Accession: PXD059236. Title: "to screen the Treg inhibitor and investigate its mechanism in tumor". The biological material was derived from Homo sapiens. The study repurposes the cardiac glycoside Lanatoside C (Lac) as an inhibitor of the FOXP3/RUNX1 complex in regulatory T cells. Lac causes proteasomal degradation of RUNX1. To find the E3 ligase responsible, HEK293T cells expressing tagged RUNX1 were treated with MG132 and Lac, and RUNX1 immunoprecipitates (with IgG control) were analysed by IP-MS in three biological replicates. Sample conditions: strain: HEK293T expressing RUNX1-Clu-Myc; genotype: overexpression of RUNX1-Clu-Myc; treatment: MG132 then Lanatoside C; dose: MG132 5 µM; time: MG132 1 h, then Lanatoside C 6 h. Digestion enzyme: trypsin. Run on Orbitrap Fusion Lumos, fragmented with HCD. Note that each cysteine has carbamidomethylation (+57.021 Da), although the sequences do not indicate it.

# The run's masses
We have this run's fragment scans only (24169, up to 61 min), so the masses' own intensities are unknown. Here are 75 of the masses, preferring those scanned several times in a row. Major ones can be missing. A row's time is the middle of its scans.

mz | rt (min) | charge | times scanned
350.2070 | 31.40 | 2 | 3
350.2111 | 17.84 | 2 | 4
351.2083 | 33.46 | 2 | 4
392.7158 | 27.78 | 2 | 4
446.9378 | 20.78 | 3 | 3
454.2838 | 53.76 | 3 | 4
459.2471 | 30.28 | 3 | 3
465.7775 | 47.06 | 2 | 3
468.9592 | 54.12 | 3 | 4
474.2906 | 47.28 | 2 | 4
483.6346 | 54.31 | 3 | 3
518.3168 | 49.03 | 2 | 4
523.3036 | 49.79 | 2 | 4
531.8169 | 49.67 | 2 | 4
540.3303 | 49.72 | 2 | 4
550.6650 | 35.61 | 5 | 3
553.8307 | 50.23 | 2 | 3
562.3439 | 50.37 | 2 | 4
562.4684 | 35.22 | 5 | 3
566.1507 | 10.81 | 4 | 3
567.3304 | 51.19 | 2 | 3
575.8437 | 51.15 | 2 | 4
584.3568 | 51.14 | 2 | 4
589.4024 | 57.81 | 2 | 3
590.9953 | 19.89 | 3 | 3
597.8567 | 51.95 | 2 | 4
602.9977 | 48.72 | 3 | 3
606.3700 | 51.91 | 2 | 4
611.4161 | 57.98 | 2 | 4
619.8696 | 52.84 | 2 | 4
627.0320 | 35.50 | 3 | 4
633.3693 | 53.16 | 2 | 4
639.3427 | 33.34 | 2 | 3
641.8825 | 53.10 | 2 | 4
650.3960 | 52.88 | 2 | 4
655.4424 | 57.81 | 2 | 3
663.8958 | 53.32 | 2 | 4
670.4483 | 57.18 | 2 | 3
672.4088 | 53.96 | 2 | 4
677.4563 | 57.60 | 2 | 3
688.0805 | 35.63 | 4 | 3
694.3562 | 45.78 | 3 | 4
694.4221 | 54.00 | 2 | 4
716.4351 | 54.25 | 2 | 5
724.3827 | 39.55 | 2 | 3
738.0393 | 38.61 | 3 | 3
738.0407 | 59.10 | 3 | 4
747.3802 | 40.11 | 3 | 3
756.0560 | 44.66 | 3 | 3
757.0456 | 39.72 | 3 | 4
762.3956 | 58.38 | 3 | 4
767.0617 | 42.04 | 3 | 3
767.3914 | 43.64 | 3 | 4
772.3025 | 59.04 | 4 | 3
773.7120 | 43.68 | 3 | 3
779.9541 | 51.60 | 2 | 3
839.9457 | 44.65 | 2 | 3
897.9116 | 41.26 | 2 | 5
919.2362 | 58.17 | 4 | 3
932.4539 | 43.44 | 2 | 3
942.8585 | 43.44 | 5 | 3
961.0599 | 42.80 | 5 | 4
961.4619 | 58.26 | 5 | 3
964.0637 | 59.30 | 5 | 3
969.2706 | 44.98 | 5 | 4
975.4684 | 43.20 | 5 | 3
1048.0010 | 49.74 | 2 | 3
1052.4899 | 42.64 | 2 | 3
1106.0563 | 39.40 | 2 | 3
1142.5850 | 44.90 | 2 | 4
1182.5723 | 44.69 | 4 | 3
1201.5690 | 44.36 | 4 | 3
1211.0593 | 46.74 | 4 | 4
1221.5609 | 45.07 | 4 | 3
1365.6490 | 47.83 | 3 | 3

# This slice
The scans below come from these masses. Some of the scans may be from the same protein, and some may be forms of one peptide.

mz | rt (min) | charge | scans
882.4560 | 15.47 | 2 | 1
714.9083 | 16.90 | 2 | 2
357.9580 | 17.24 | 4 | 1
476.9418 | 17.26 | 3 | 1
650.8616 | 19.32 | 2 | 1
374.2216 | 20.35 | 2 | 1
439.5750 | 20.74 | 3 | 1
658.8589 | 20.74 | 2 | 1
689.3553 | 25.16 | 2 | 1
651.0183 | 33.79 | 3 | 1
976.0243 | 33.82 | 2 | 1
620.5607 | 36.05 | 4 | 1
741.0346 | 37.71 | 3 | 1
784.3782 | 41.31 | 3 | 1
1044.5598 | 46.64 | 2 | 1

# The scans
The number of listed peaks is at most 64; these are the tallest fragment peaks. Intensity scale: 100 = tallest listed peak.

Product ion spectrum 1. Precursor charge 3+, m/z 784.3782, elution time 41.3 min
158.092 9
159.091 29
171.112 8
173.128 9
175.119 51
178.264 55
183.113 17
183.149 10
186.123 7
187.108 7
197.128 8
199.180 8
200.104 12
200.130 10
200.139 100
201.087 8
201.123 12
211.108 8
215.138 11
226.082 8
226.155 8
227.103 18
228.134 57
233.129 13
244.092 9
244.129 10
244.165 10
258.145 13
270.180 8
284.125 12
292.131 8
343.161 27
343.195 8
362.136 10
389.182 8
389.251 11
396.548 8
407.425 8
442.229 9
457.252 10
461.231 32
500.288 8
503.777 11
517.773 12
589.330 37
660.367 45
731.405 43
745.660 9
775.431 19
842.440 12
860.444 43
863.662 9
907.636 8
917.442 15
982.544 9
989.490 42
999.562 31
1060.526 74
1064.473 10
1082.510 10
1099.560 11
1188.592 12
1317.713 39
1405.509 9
Best hit: NLDVM(+15.99)KEAM(+15.99)VQAEEAAAEITR
Estimated confidence: high, 99%
Protein: Nucleolar protein 56 (NOP56, O00567)
Fragment annotation: 200.14 -> a2 | 1060.53 -> y10 | 228.13 -> b2 | 175.12 -> y1 | 660.37 -> y6 | 731.41 -> y7 | 860.44 -> y8 | 989.49 -> y9 | 589.33 -> y5 | 343.16 -> b3 | 917.44 -> b8 | 258.15 -> internal KE | 1188.59 -> y11 | 200.10 -> internal QA | 842.44 -> y8-H2O | 215.14 -> internal IT | 389.25 -> y3 | 1064.47 -> b9 | 362.14 -> internal DVM(+15.99) | 442.23 -> b4 | 158.09 -> y1-NH3 | 500.29 -> y4-H2O | 211.11 -> b2-NH3 | 201.09 -> internal EA | 197.13 -> internal IT-H2O | 186.12 -> y3-H2O++

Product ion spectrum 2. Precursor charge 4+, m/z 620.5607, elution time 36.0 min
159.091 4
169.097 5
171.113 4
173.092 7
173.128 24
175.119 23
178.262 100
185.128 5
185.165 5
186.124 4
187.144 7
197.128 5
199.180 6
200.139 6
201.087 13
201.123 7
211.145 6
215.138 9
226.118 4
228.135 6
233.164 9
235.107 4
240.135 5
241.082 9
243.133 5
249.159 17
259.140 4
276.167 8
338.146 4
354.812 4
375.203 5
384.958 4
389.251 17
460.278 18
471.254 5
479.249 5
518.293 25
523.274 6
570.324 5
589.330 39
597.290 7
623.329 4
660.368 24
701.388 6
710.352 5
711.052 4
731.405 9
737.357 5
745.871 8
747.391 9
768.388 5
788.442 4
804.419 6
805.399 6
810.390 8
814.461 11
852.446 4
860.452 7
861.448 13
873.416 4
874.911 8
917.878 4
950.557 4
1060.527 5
Compared with scan 1, this peptide measures about 128.10 Da heavier. The peaks in common include scan 1's y1, y3, y5, y6, y7, y8 and y10. Shifted by that mass: scan 1's b3 to 471.25 (b4 here), b4 to 570.32 (b5 here).
Best hit: KNLDVM(+15.99)KEAM(+15.99)VQAEEAAAEITR
Estimated confidence: high, 99%
Protein: Nucleolar protein 56 (NOP56, O00567)
Fragment annotation: 589.33 -> y5 | 518.29 -> y4 | 660.37 -> y6 | 175.12 -> y1 | 389.25 -> y3 | 731.41 -> y7 | 745.87 -> b13++ | 810.39 -> b14++ | 276.17 -> y2 | 874.91 -> b15++ | 860.45 -> y8 | 523.27 -> b9++ | 375.20 -> internal VM(+15.99)K | 1060.53 -> y10 | 471.25 -> b4 | 710.35 -> b12++ | 737.36 -> b13-NH3++ | 570.32 -> b5 | 226.12 -> b2-NH3 | 259.14 -> y2-NH3 | 186.12 -> y3-H2O++ | 873.42 -> y16-NH3++

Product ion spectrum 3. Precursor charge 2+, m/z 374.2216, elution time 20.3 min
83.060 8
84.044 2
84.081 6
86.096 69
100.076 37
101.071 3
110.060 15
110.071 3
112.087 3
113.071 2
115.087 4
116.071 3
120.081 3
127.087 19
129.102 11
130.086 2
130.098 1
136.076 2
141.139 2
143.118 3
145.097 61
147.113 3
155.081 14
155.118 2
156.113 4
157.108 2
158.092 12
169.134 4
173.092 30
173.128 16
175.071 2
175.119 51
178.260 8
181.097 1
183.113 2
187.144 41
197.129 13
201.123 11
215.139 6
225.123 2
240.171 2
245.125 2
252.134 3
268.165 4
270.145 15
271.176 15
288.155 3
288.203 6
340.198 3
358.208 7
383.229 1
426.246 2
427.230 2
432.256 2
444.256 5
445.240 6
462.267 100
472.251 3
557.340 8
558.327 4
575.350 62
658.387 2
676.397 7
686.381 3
Best hit: ATLSSIR
Estimated confidence: fairly high, 95%
Protein: Large ribosomal subunit protein eL28 (RPL28, P46779)
Fragment annotation: 462.27 -> y4 | 86.10 -> Imm-L/I | 575.35 -> y5 | 145.10 -> a2 | 175.12 -> y1 | 187.14 -> internal TL-CO | 173.09 -> b2 | 173.13 -> internal LS-CO | 270.15 -> internal LSS-H2O | 271.18 -> y2-NH3 | 155.08 -> b2-H2O | 197.13 -> internal TL-H2O | 158.09 -> y1-NH3 | 201.12 -> internal LS | 557.34 -> y5-H2O | 676.40 -> y6 | 358.21 -> y3-NH3 | 445.24 -> y4-NH3 | 288.20 -> y2 | 215.14 -> internal TL | 444.26 -> y4-H2O | 268.17 -> b3-H2O | 558.33 -> y5-NH3 | 288.16 -> internal LSS | 112.09 -> Imm-R-NH3 | 183.11 -> internal LS-H2O | 658.39 -> y6-H2O | 175.07 -> internal SS | 157.11 -> y1-H2O

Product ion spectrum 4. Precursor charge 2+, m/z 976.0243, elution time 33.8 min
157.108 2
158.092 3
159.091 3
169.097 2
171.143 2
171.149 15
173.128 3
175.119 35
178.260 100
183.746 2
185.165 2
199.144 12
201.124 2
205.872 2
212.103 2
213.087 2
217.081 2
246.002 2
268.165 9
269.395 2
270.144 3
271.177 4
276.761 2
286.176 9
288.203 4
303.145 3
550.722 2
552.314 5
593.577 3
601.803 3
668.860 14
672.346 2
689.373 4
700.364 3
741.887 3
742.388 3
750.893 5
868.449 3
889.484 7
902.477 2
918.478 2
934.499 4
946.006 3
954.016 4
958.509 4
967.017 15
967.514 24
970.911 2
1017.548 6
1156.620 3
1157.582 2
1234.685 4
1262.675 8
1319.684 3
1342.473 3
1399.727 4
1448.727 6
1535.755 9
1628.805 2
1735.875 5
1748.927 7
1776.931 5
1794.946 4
Best hit: VVSLSEYRQSLHTYLR
Estimated confidence: high, 99%
Protein: Nucleolar protein 56 (NOP56, O00567)
Fragment annotation: 175.12 -> y1 | 967.51 -> p-NH3++ | 967.02 -> p-H2O++ | 171.15 -> a2 | 668.86 -> y10++ | 199.14 -> b2 | 286.18 -> b3 | 1535.76 -> y12-NH3 | 268.17 -> b3-H2O | 1262.68 -> b11 | 1748.93 -> a15 | 889.48 -> y7 | 1448.73 -> y11-NH3 | 1017.55 -> y8 | 552.31 -> y4 | 1776.93 -> b15 | 1735.88 -> y14-NH3 | 750.89 -> b13++ | 689.37 -> y5 | 271.18 -> y2-NH3 | 1234.69 -> a11 | 1399.73 -> b12 | 288.20 -> y2 | 934.50 -> b8 | 1319.68 -> y10-NH3 | 1156.62 -> y9-NH3 | 700.36 -> b12++ | 173.13 -> internal SL-CO | 868.45 -> y14-NH3++ | 742.39 -> b13-H2O++ 13C | 158.09 -> y1-NH3 | 741.89 -> b13-H2O++ | 201.12 -> internal SL | 672.35 -> y5-NH3 | 217.08 -> internal SE | 157.11 -> y1-H2O

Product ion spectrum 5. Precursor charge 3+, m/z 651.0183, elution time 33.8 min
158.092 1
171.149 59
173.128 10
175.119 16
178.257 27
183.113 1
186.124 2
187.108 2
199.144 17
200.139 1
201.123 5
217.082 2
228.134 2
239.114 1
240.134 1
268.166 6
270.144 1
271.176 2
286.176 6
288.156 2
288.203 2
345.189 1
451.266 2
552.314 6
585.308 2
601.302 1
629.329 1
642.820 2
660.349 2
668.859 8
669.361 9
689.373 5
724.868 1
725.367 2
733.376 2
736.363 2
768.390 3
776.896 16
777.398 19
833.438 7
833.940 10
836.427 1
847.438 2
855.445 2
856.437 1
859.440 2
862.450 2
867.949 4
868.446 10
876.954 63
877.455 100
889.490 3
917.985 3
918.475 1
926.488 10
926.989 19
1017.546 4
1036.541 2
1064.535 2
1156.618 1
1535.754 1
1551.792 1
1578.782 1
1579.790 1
The same neutral mass as scan 4, in a different charge state and at about the same time. Recurring here: scan 4's b3, y1, y2, y4, y5, y7, y8 and y10++.
Best hit: VVSLSEYRQSLHTYLR
Estimated confidence: high, 99%
Protein: Nucleolar protein 56 (NOP56, O00567)
Fragment annotation: 877.46 -> y14++ 13C | 876.95 -> y14++ | 171.15 -> a2 | 777.40 -> y12++ 13C | 926.99 -> y15++ 13C | 199.14 -> b2 | 776.90 -> y12++ | 175.12 -> y1 | 173.13 -> internal SL-CO | 868.45 -> y14-NH3++ | 926.49 -> y15++ | 833.94 -> y13++ 13C | 669.36 -> y10++ 13C | 668.86 -> y10++ | 833.44 -> y13++ | 268.17 -> b3-H2O | 286.18 -> b3 | 552.31 -> y4 | 201.12 -> internal SL | 689.37 -> y5 | 867.95 -> y14-H2O++ | 1017.55 -> y8 | 768.39 -> y12-NH3++ | 889.49 -> y7 | 660.35 -> y10-NH3++ | 733.38 -> y11++ | 187.11 -> internal VS | 451.27 -> y3 | 725.37 -> y11-NH3++ 13C | 288.20 -> y2 | 217.08 -> internal SE | 271.18 -> y2-NH3 | 288.16 -> internal SLS | 158.09 -> y1-NH3 | 183.11 -> internal SL-H2O | 724.87 -> y11-NH3++ | 270.14 -> internal SLS-H2O | 1156.62 -> y9-NH3 | 345.19 -> y5++ | 1535.75 -> y12-NH3 | 239.11 -> internal HT

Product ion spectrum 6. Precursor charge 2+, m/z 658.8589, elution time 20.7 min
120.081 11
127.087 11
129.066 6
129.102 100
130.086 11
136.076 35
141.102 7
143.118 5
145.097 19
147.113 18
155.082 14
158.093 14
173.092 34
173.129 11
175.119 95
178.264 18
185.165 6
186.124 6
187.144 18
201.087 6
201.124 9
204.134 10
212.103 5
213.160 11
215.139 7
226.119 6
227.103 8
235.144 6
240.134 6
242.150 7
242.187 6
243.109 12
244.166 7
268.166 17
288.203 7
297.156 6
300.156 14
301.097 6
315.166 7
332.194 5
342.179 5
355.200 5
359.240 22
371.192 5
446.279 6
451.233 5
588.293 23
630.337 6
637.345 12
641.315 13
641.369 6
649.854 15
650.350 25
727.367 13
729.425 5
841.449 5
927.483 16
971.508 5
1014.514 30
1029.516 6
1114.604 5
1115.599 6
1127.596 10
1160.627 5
Relative to scan 3, this peptide measures about 569.27 Da heavier. Shared peaks include that scan's b2, y1 and y2.
Best hit: ATLSSIRHM(+31.99)IR
Estimated confidence: fairly high, 90%
Protein: Large ribosomal subunit protein eL28 (RPL28, P46779)
Fragment annotation: 175.12 -> y1 | 173.09 -> b2 | 1014.51 -> y8-NH3 | 650.35 -> p-NH3++ | 588.29 -> y4 | 145.10 -> a2 | 187.14 -> internal TL-CO | 268.17 -> b3-H2O | 927.48 -> y7-NH3 | 649.85 -> p-H2O++ | 155.08 -> b2-H2O | 158.09 -> y1-NH3 | 727.37 -> y5-NH3 | 173.13 -> internal LS-CO | 1127.60 -> y9-NH3 | 201.12 -> internal LS | 215.14 -> internal TL | 288.20 -> y2 | 301.10 -> internal HM(+31.99) | 1029.52 -> b9 | 451.23 -> y3 | 729.43 -> b7 | 355.20 -> b4-H2O

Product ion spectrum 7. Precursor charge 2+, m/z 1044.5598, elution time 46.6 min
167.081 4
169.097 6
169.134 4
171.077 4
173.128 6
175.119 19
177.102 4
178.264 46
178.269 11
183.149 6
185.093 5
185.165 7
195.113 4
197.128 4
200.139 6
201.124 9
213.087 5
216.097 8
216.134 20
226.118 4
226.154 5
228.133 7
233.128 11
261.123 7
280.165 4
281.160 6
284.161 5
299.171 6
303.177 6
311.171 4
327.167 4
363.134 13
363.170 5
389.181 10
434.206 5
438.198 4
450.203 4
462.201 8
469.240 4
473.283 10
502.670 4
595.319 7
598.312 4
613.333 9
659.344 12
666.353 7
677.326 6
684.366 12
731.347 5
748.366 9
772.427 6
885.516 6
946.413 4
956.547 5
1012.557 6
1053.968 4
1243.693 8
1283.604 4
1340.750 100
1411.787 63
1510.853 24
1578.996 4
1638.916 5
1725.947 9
Best hit: SKM(+15.99)SQVAPSLSALIGEAVGAR
Estimated confidence: high, 99%
Protein: Nucleolar protein 56 (NOP56, O00567)
Fragment annotation: 1340.75 -> y14 | 1411.79 -> y15 | 1510.85 -> y16 | 216.13 -> b2 | 175.12 -> y1 | 363.13 -> internal M(+15.99)SQ | 684.37 -> b7-CH4SO | 659.34 -> y7 | 473.28 -> y5 | 1725.95 -> y18 | 748.37 -> b7 | 201.12 -> internal SL | 613.33 -> b6-CH4SO | 216.10 -> internal SQ | 462.20 -> internal M(+15.99)SQV | 1243.69 -> y13 | 228.13 -> internal QV | 885.52 -> y9 | 299.17 -> b3-CH4SO | 303.18 -> y3 | 169.10 -> internal AP | 677.33 -> b6 | 772.43 -> y8 | 200.14 -> internal QV-CO | 173.13 -> internal SL-CO | 1012.56 -> p-CH4SO++ | 185.09 -> internal PS | 363.17 -> b3 | 956.55 -> y10 | 731.35 -> b7-NH3 | 1638.92 -> y17 | 450.20 -> b4 | 167.08 -> internal PS-H2O

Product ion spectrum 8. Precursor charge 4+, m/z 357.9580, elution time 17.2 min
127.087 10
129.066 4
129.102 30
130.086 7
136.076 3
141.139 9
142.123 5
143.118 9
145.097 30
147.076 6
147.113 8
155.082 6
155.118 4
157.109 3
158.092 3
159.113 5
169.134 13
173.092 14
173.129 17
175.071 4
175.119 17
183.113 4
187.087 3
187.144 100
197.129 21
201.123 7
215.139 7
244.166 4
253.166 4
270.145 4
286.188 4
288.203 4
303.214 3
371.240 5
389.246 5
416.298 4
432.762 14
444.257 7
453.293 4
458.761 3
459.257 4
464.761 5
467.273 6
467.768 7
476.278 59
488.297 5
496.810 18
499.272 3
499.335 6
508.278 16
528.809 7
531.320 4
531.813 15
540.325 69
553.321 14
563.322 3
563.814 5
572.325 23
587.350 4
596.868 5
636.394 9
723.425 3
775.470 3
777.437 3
Best hit: ATLSSIRHM(+15.99)IRK
Estimated confidence: high, 99%
Protein: Large ribosomal subunit protein eL28 (RPL28, P46779)
Fragment annotation: 540.33 -> y9-CH4SO++ | 145.10 -> a2 | 129.10 -> y1-H2O | 572.33 -> y9++ | 496.81 -> y8-CH4SO++ | 173.09 -> b2 | 636.39 -> y5-CH4SO | 147.11 -> y1 | 528.81 -> y8++ | 130.09 -> y1-NH3 | 499.34 -> y4-CH4SO | 155.08 -> b2-H2O | 286.19 -> y2-NH3 | 416.30 -> y3 | 303.21 -> y2 | 563.32 -> y9-H2O++

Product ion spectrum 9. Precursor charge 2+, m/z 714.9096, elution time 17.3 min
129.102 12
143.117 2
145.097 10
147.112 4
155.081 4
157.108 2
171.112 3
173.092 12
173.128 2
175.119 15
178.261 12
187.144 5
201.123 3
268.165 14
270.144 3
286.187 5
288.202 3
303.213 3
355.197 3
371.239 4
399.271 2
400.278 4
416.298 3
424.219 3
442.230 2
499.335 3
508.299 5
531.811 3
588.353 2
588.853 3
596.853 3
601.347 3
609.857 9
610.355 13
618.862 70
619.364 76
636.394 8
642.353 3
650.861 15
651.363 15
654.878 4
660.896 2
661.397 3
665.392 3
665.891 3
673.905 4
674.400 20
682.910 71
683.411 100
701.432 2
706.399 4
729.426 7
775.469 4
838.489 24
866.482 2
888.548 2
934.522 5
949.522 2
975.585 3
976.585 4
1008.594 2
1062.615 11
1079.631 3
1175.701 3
Same neutral mass as scan 8, in a different charge state and at about the same time. Shared peaks include that scan's b2, y1, y2 and y3.
Best hit: ATLSSIRHM(+15.99)IRK
Estimated confidence: fairly high, 90%
Protein: Large ribosomal subunit protein eL28 (RPL28, P46779)
Fragment annotation: 683.41 -> p-CH4SO++ 13C | 682.91 -> p-CH4SO++ | 838.49 -> a8 | 268.17 -> b3-H2O | 129.10 -> y1-H2O | 173.09 -> b2 | 145.10 -> a2 | 636.39 -> y5-CH4SO | 729.43 -> b7 | 286.19 -> y2-NH3 | 706.40 -> p-NH3++ | 147.11 -> y1 | 155.08 -> b2-H2O | 416.30 -> y3 | 303.21 -> y2 | 499.34 -> y4-CH4SO | 355.20 -> b4-H2O | 949.52 -> b9-CH4SO | 701.43 -> a7 | 442.23 -> b5-H2O | 866.48 -> b8 | 399.27 -> y3-NH3

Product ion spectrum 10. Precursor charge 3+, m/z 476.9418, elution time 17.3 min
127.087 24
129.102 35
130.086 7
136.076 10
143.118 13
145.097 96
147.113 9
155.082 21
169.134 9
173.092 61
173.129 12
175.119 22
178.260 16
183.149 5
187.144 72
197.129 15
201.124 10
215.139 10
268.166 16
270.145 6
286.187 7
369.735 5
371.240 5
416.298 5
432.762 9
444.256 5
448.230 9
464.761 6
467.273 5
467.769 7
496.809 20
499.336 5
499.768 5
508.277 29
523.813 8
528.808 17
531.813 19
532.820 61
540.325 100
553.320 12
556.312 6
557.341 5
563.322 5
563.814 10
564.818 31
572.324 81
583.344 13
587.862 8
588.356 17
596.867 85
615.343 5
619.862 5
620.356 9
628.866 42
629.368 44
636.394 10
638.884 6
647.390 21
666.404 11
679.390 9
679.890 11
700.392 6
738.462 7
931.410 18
The same neutral mass as scan 8, at another charge and at about the same time. The peaks in common include scan 8's b2, y1, y3, y8++ and y9++.
Best hit: ATLSSIRHM(+15.99)IRK
Estimated confidence: high, 99%
Protein: Large ribosomal subunit protein eL28 (RPL28, P46779)
Fragment annotation: 540.33 -> y9-CH4SO++ | 145.10 -> a2 | 596.87 -> y10-CH4SO++ | 572.32 -> y9++ | 173.09 -> b2 | 629.37 -> y10++ 13C | 628.87 -> y10++ | 129.10 -> y1-H2O | 155.08 -> b2-H2O | 647.39 -> y11-CH4SO++ | 496.81 -> y8-CH4SO++ | 528.81 -> y8++ | 268.17 -> b3-H2O | 679.89 -> y11++ 13C | 636.39 -> y5-CH4SO | 147.11 -> y1 | 679.39 -> y11++ | 620.36 -> y10-NH3++ | 130.09 -> y1-NH3 | 286.19 -> y2-NH3 | 700.39 -> y5 | 499.34 -> y4-CH4SO | 444.26 -> internal SSIR | 416.30 -> y3 | 619.86 -> y10-H2O++

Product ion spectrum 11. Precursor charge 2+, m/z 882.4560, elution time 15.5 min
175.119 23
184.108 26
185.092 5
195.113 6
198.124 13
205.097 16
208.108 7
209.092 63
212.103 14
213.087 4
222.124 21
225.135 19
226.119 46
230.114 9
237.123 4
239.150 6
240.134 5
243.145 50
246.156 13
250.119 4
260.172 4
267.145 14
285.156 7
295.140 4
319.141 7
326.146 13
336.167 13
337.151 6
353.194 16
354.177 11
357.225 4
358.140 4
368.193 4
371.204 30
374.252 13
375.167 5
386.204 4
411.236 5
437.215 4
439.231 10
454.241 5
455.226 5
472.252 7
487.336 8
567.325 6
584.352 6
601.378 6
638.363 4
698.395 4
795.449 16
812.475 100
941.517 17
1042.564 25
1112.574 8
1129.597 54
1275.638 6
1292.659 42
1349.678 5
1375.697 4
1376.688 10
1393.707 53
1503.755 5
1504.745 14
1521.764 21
Best hit: NKQTYSTEPNNLKAR
Estimated confidence: high, 99%
Protein: Large ribosomal subunit protein eL28 (RPL28, P46779)
Fragment annotation: 812.48 -> y7 | 1129.60 -> y10 | 1393.71 -> y12 | 243.15 -> b2 | 226.12 -> b2-NH3 | 1292.66 -> y11 | 371.20 -> b3 | 184.11 -> internal PN-CO | 1042.56 -> y9 | 175.12 -> y1 | 1521.76 -> y13 | 225.14 -> b2-H2O | 941.52 -> y8 | 353.19 -> b3-H2O | 795.45 -> y7-NH3 | 212.10 -> internal PN | 1504.75 -> y13-NH3 | 374.25 -> y3 | 326.15 -> internal PNN | 246.16 -> y2 | 354.18 -> b3-NH3 | 439.23 -> internal PNNL | 1376.69 -> y12-NH3 | 230.11 -> internal QT | 487.34 -> y4 | 1112.57 -> y10-NH3 | 472.25 -> b4 | 601.38 -> y5 | 1275.64 -> y11-NH3 | 567.33 -> internal PNNLK | 584.35 -> y5-NH3 | 454.24 -> b4-H2O | 1503.76 -> y13-H2O | 455.23 -> b4-NH3 | 638.36 -> internal PNNLKA | 357.23 -> y3-NH3 | 1375.70 -> y12-H2O | 698.40 -> y6-NH3

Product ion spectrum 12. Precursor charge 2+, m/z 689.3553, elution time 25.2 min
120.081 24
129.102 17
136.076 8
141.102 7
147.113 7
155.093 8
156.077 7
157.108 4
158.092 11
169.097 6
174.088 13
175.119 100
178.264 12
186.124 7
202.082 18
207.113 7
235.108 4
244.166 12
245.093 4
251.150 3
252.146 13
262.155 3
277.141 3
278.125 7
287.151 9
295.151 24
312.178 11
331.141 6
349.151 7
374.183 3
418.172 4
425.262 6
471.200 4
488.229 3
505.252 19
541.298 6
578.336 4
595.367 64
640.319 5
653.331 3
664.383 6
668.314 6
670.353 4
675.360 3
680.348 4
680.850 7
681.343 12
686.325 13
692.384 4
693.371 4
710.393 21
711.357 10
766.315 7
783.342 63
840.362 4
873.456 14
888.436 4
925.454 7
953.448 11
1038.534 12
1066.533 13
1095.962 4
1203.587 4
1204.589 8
Best hit: NSFRYN(+0.98)GLIHR
Estimated confidence: high, 99%
Protein: Large ribosomal subunit protein eL28 (RPL28, P46779)
Fragment annotation: 175.12 -> y1 | 595.37 -> y5 | 783.34 -> b6 | 295.15 -> y2-NH3 | 120.08 -> Imm-F | 710.39 -> y6 | 505.25 -> b4 | 202.08 -> b2 | 873.46 -> y7 | 174.09 -> a2 | 1066.53 -> b9 | 1038.53 -> a9 | 312.18 -> y2 | 158.09 -> y1-NH3 | 953.45 -> b8 | 136.08 -> Imm-Y | 766.32 -> b6-NH3 | 207.11 -> internal SF-CO | 925.45 -> a8 | 349.15 -> b3 | 425.26 -> y3 | 331.14 -> b3-H2O | 668.31 -> b5 | 640.32 -> a5 | 578.34 -> y5-NH3 | 693.37 -> y6-NH3 | 680.35 -> p-H2O++ | 1203.59 -> b10 | 235.11 -> internal SF | 840.36 -> b7 | 157.11 -> y1-H2O | 251.15 -> internal IH | 488.23 -> b4-NH3

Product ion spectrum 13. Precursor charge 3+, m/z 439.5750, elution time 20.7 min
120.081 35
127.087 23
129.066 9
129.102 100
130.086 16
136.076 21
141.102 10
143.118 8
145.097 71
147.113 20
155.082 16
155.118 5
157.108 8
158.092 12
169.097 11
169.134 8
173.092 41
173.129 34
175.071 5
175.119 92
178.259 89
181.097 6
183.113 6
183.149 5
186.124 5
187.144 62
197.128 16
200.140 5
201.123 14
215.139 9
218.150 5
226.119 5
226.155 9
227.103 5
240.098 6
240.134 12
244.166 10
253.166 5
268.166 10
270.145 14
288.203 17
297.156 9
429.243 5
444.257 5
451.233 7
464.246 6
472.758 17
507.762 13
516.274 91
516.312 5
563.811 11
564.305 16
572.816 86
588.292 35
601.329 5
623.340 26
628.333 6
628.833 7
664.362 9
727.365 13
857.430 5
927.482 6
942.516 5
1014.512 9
Same neutral mass as scan 6, in a different charge state and at about the same time. The peaks in common include scan 6's b2, y1, y2, y3 and y4.
Best hit: ATLSSIRHM(+31.99)IR
Estimated confidence: fairly high, 90%
Protein: Large ribosomal subunit protein eL28 (RPL28, P46779)
Fragment annotation: 175.12 -> y1 | 516.27 -> y8++ | 572.82 -> y9++ | 145.10 -> a2 | 187.14 -> internal TL-CO | 173.09 -> b2 | 588.29 -> y4 | 173.13 -> internal LS-CO | 623.34 -> y10++ | 288.20 -> y2 | 472.76 -> y7++ | 564.31 -> y9-NH3++ | 155.08 -> b2-H2O | 197.13 -> internal TL-H2O | 201.12 -> internal LS | 727.37 -> y5-NH3 | 507.76 -> y8-NH3++ | 158.09 -> y1-NH3 | 563.81 -> y9-H2O++ | 268.17 -> b3-H2O | 1014.51 -> y8-NH3 | 215.14 -> internal TL | 157.11 -> y1-H2O | 451.23 -> y3 | 927.48 -> y7-NH3 | 464.25 -> y7-NH3++ | 183.11 -> internal LS-H2O | 175.07 -> internal SS | 226.12 -> y3++ | 444.26 -> internal SSIR | 429.24 -> y6++

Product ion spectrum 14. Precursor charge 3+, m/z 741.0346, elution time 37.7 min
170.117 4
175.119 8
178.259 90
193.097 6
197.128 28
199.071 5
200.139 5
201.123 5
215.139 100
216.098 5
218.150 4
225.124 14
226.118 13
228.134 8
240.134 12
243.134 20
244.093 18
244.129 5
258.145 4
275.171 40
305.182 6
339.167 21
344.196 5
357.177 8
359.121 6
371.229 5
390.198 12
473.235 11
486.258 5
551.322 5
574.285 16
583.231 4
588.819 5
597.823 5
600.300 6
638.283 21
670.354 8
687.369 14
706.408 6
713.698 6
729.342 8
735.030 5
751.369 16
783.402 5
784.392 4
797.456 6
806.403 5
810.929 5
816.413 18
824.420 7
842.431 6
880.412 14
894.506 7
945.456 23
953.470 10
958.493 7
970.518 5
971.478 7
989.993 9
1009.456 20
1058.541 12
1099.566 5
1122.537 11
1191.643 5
Best hit: ELNEDKLEKLEELTM(+15.99)DGAK
Estimated confidence: high, 99%
Protein: Nucleolar protein 56 (NOP56, O00567)
Fragment annotation: 215.14 -> a2 | 275.17 -> y3 | 945.46 -> y9-CH4SO | 339.17 -> b3-H2O | 638.28 -> y6 | 243.13 -> b2 | 1009.46 -> y9 | 244.09 -> internal NE | 816.41 -> y8-CH4SO | 574.29 -> y6-CH4SO | 751.37 -> y7 | 687.37 -> y7-CH4SO | 225.12 -> b2-H2O | 880.41 -> y8 | 390.20 -> y4 | 1058.54 -> y10-CH4SO | 1122.54 -> y10 | 473.24 -> y5-CH4SO | 953.47 -> b8-H2O | 989.99 -> y17++ | 729.34 -> b6 | 228.13 -> internal LN | 357.18 -> b3 | 971.48 -> b8 | 824.42 -> b7-H2O | 359.12 -> internal NED | 842.43 -> b7 | 216.10 -> internal NE-CO | 200.14 -> y2-H2O | 244.13 -> internal DK | 371.23 -> internal KLE | 201.12 -> y2-NH3 | 810.93 -> y14++ | 486.26 -> internal EDKL | 735.03 -> p-H2O+++ | 1099.57 -> b9 | 783.40 -> b13-H2O++ | 597.82 -> b10-H2O++ | 258.15 -> y3-NH3 | 583.23 -> b5-H2O | 218.15 -> y2

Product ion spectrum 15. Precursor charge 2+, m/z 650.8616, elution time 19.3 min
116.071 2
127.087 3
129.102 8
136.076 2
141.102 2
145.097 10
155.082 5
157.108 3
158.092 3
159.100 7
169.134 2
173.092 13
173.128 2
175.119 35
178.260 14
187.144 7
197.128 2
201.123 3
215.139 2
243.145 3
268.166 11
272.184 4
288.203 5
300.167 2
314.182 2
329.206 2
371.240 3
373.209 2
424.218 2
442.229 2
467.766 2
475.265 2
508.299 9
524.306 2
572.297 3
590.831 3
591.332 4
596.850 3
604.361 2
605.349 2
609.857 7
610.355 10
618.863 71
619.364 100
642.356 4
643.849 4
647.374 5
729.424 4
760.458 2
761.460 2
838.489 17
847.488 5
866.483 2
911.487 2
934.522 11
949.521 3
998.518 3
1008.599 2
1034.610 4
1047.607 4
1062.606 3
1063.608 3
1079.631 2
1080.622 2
Against scan 8, the neutral mass is about 128.09 Da lighter. Shared peaks include that scan's b2. Shifted by that mass: scan 8's y2 to 175.12 (y1 here), y3 to 288.20 (y2 here).
Best hit: ATLSSIRHM(+15.99)IR
Estimated confidence: high, 99%
Protein: Large ribosomal subunit protein eL28 (RPL28, P46779)
Fragment annotation: 619.36 -> p-CH4SO++ 13C | 618.86 -> p-CH4SO++ | 175.12 -> y1 | 838.49 -> a8 | 173.09 -> b2 | 268.17 -> b3-H2O | 145.10 -> a2 | 508.30 -> y4-CH4SO | 288.20 -> y2 | 155.08 -> b2-H2O | 729.42 -> b7 | 371.24 -> y3-CH4SO | 1063.61 -> b10-CH4SO 13C | 998.52 -> y8-NH3 | 1062.61 -> b10-CH4SO | 572.30 -> y4 | 157.11 -> y1-H2O | 158.09 -> y1-NH3 | 949.52 -> b9-CH4SO | 442.23 -> b5-H2O | 373.21 -> b4 | 911.49 -> y7-NH3 | 866.48 -> b8

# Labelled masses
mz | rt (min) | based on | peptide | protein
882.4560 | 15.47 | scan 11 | NKQTYSTEPNNLKAR | RPL28
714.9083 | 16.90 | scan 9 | ATLSSIRHM(+15.99)IRK | RPL28
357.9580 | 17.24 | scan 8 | ATLSSIRHM(+15.99)IRK | RPL28
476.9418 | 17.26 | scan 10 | ATLSSIRHM(+15.99)IRK | RPL28
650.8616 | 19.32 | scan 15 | ATLSSIRHM(+15.99)IR | RPL28
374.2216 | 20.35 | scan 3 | ATLSSIR | RPL28
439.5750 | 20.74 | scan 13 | ATLSSIRHM(+31.99)IR | RPL28
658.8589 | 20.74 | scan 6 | ATLSSIRHM(+31.99)IR | RPL28
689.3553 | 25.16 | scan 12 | NSFRYN(+0.98)GLIHR | RPL28
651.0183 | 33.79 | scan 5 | VVSLSEYRQSLHTYLR | NOP56
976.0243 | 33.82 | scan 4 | VVSLSEYRQSLHTYLR | NOP56
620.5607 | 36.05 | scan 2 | KNLDVM(+15.99)KEAM(+15.99)VQAEEAAAEITR | NOP56
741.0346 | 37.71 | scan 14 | ELNEDKLEKLEELTM(+15.99)DGAK | NOP56
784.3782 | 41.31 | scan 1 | NLDVM(+15.99)KEAM(+15.99)VQAEEAAAEITR | NOP56
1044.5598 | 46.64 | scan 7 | SKM(+15.99)SQVAPSLSALIGEAVGAR | NOP56

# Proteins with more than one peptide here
- Scans 1, 2, 4, 5, 7 and 14: 5 peptides of Nucleolar protein 56 (NOP56, O00567). These scans cover residues 222-240, 271-307 and 416-437 of its 594 residues.
- Scans 3, 6, 8, 9, 10, 11, 12, 13 and 15: 5 peptides of Large ribosomal subunit protein eL28 (RPL28, P46779). These scans cover residues 21-46 and 88-99 of its 137 residues.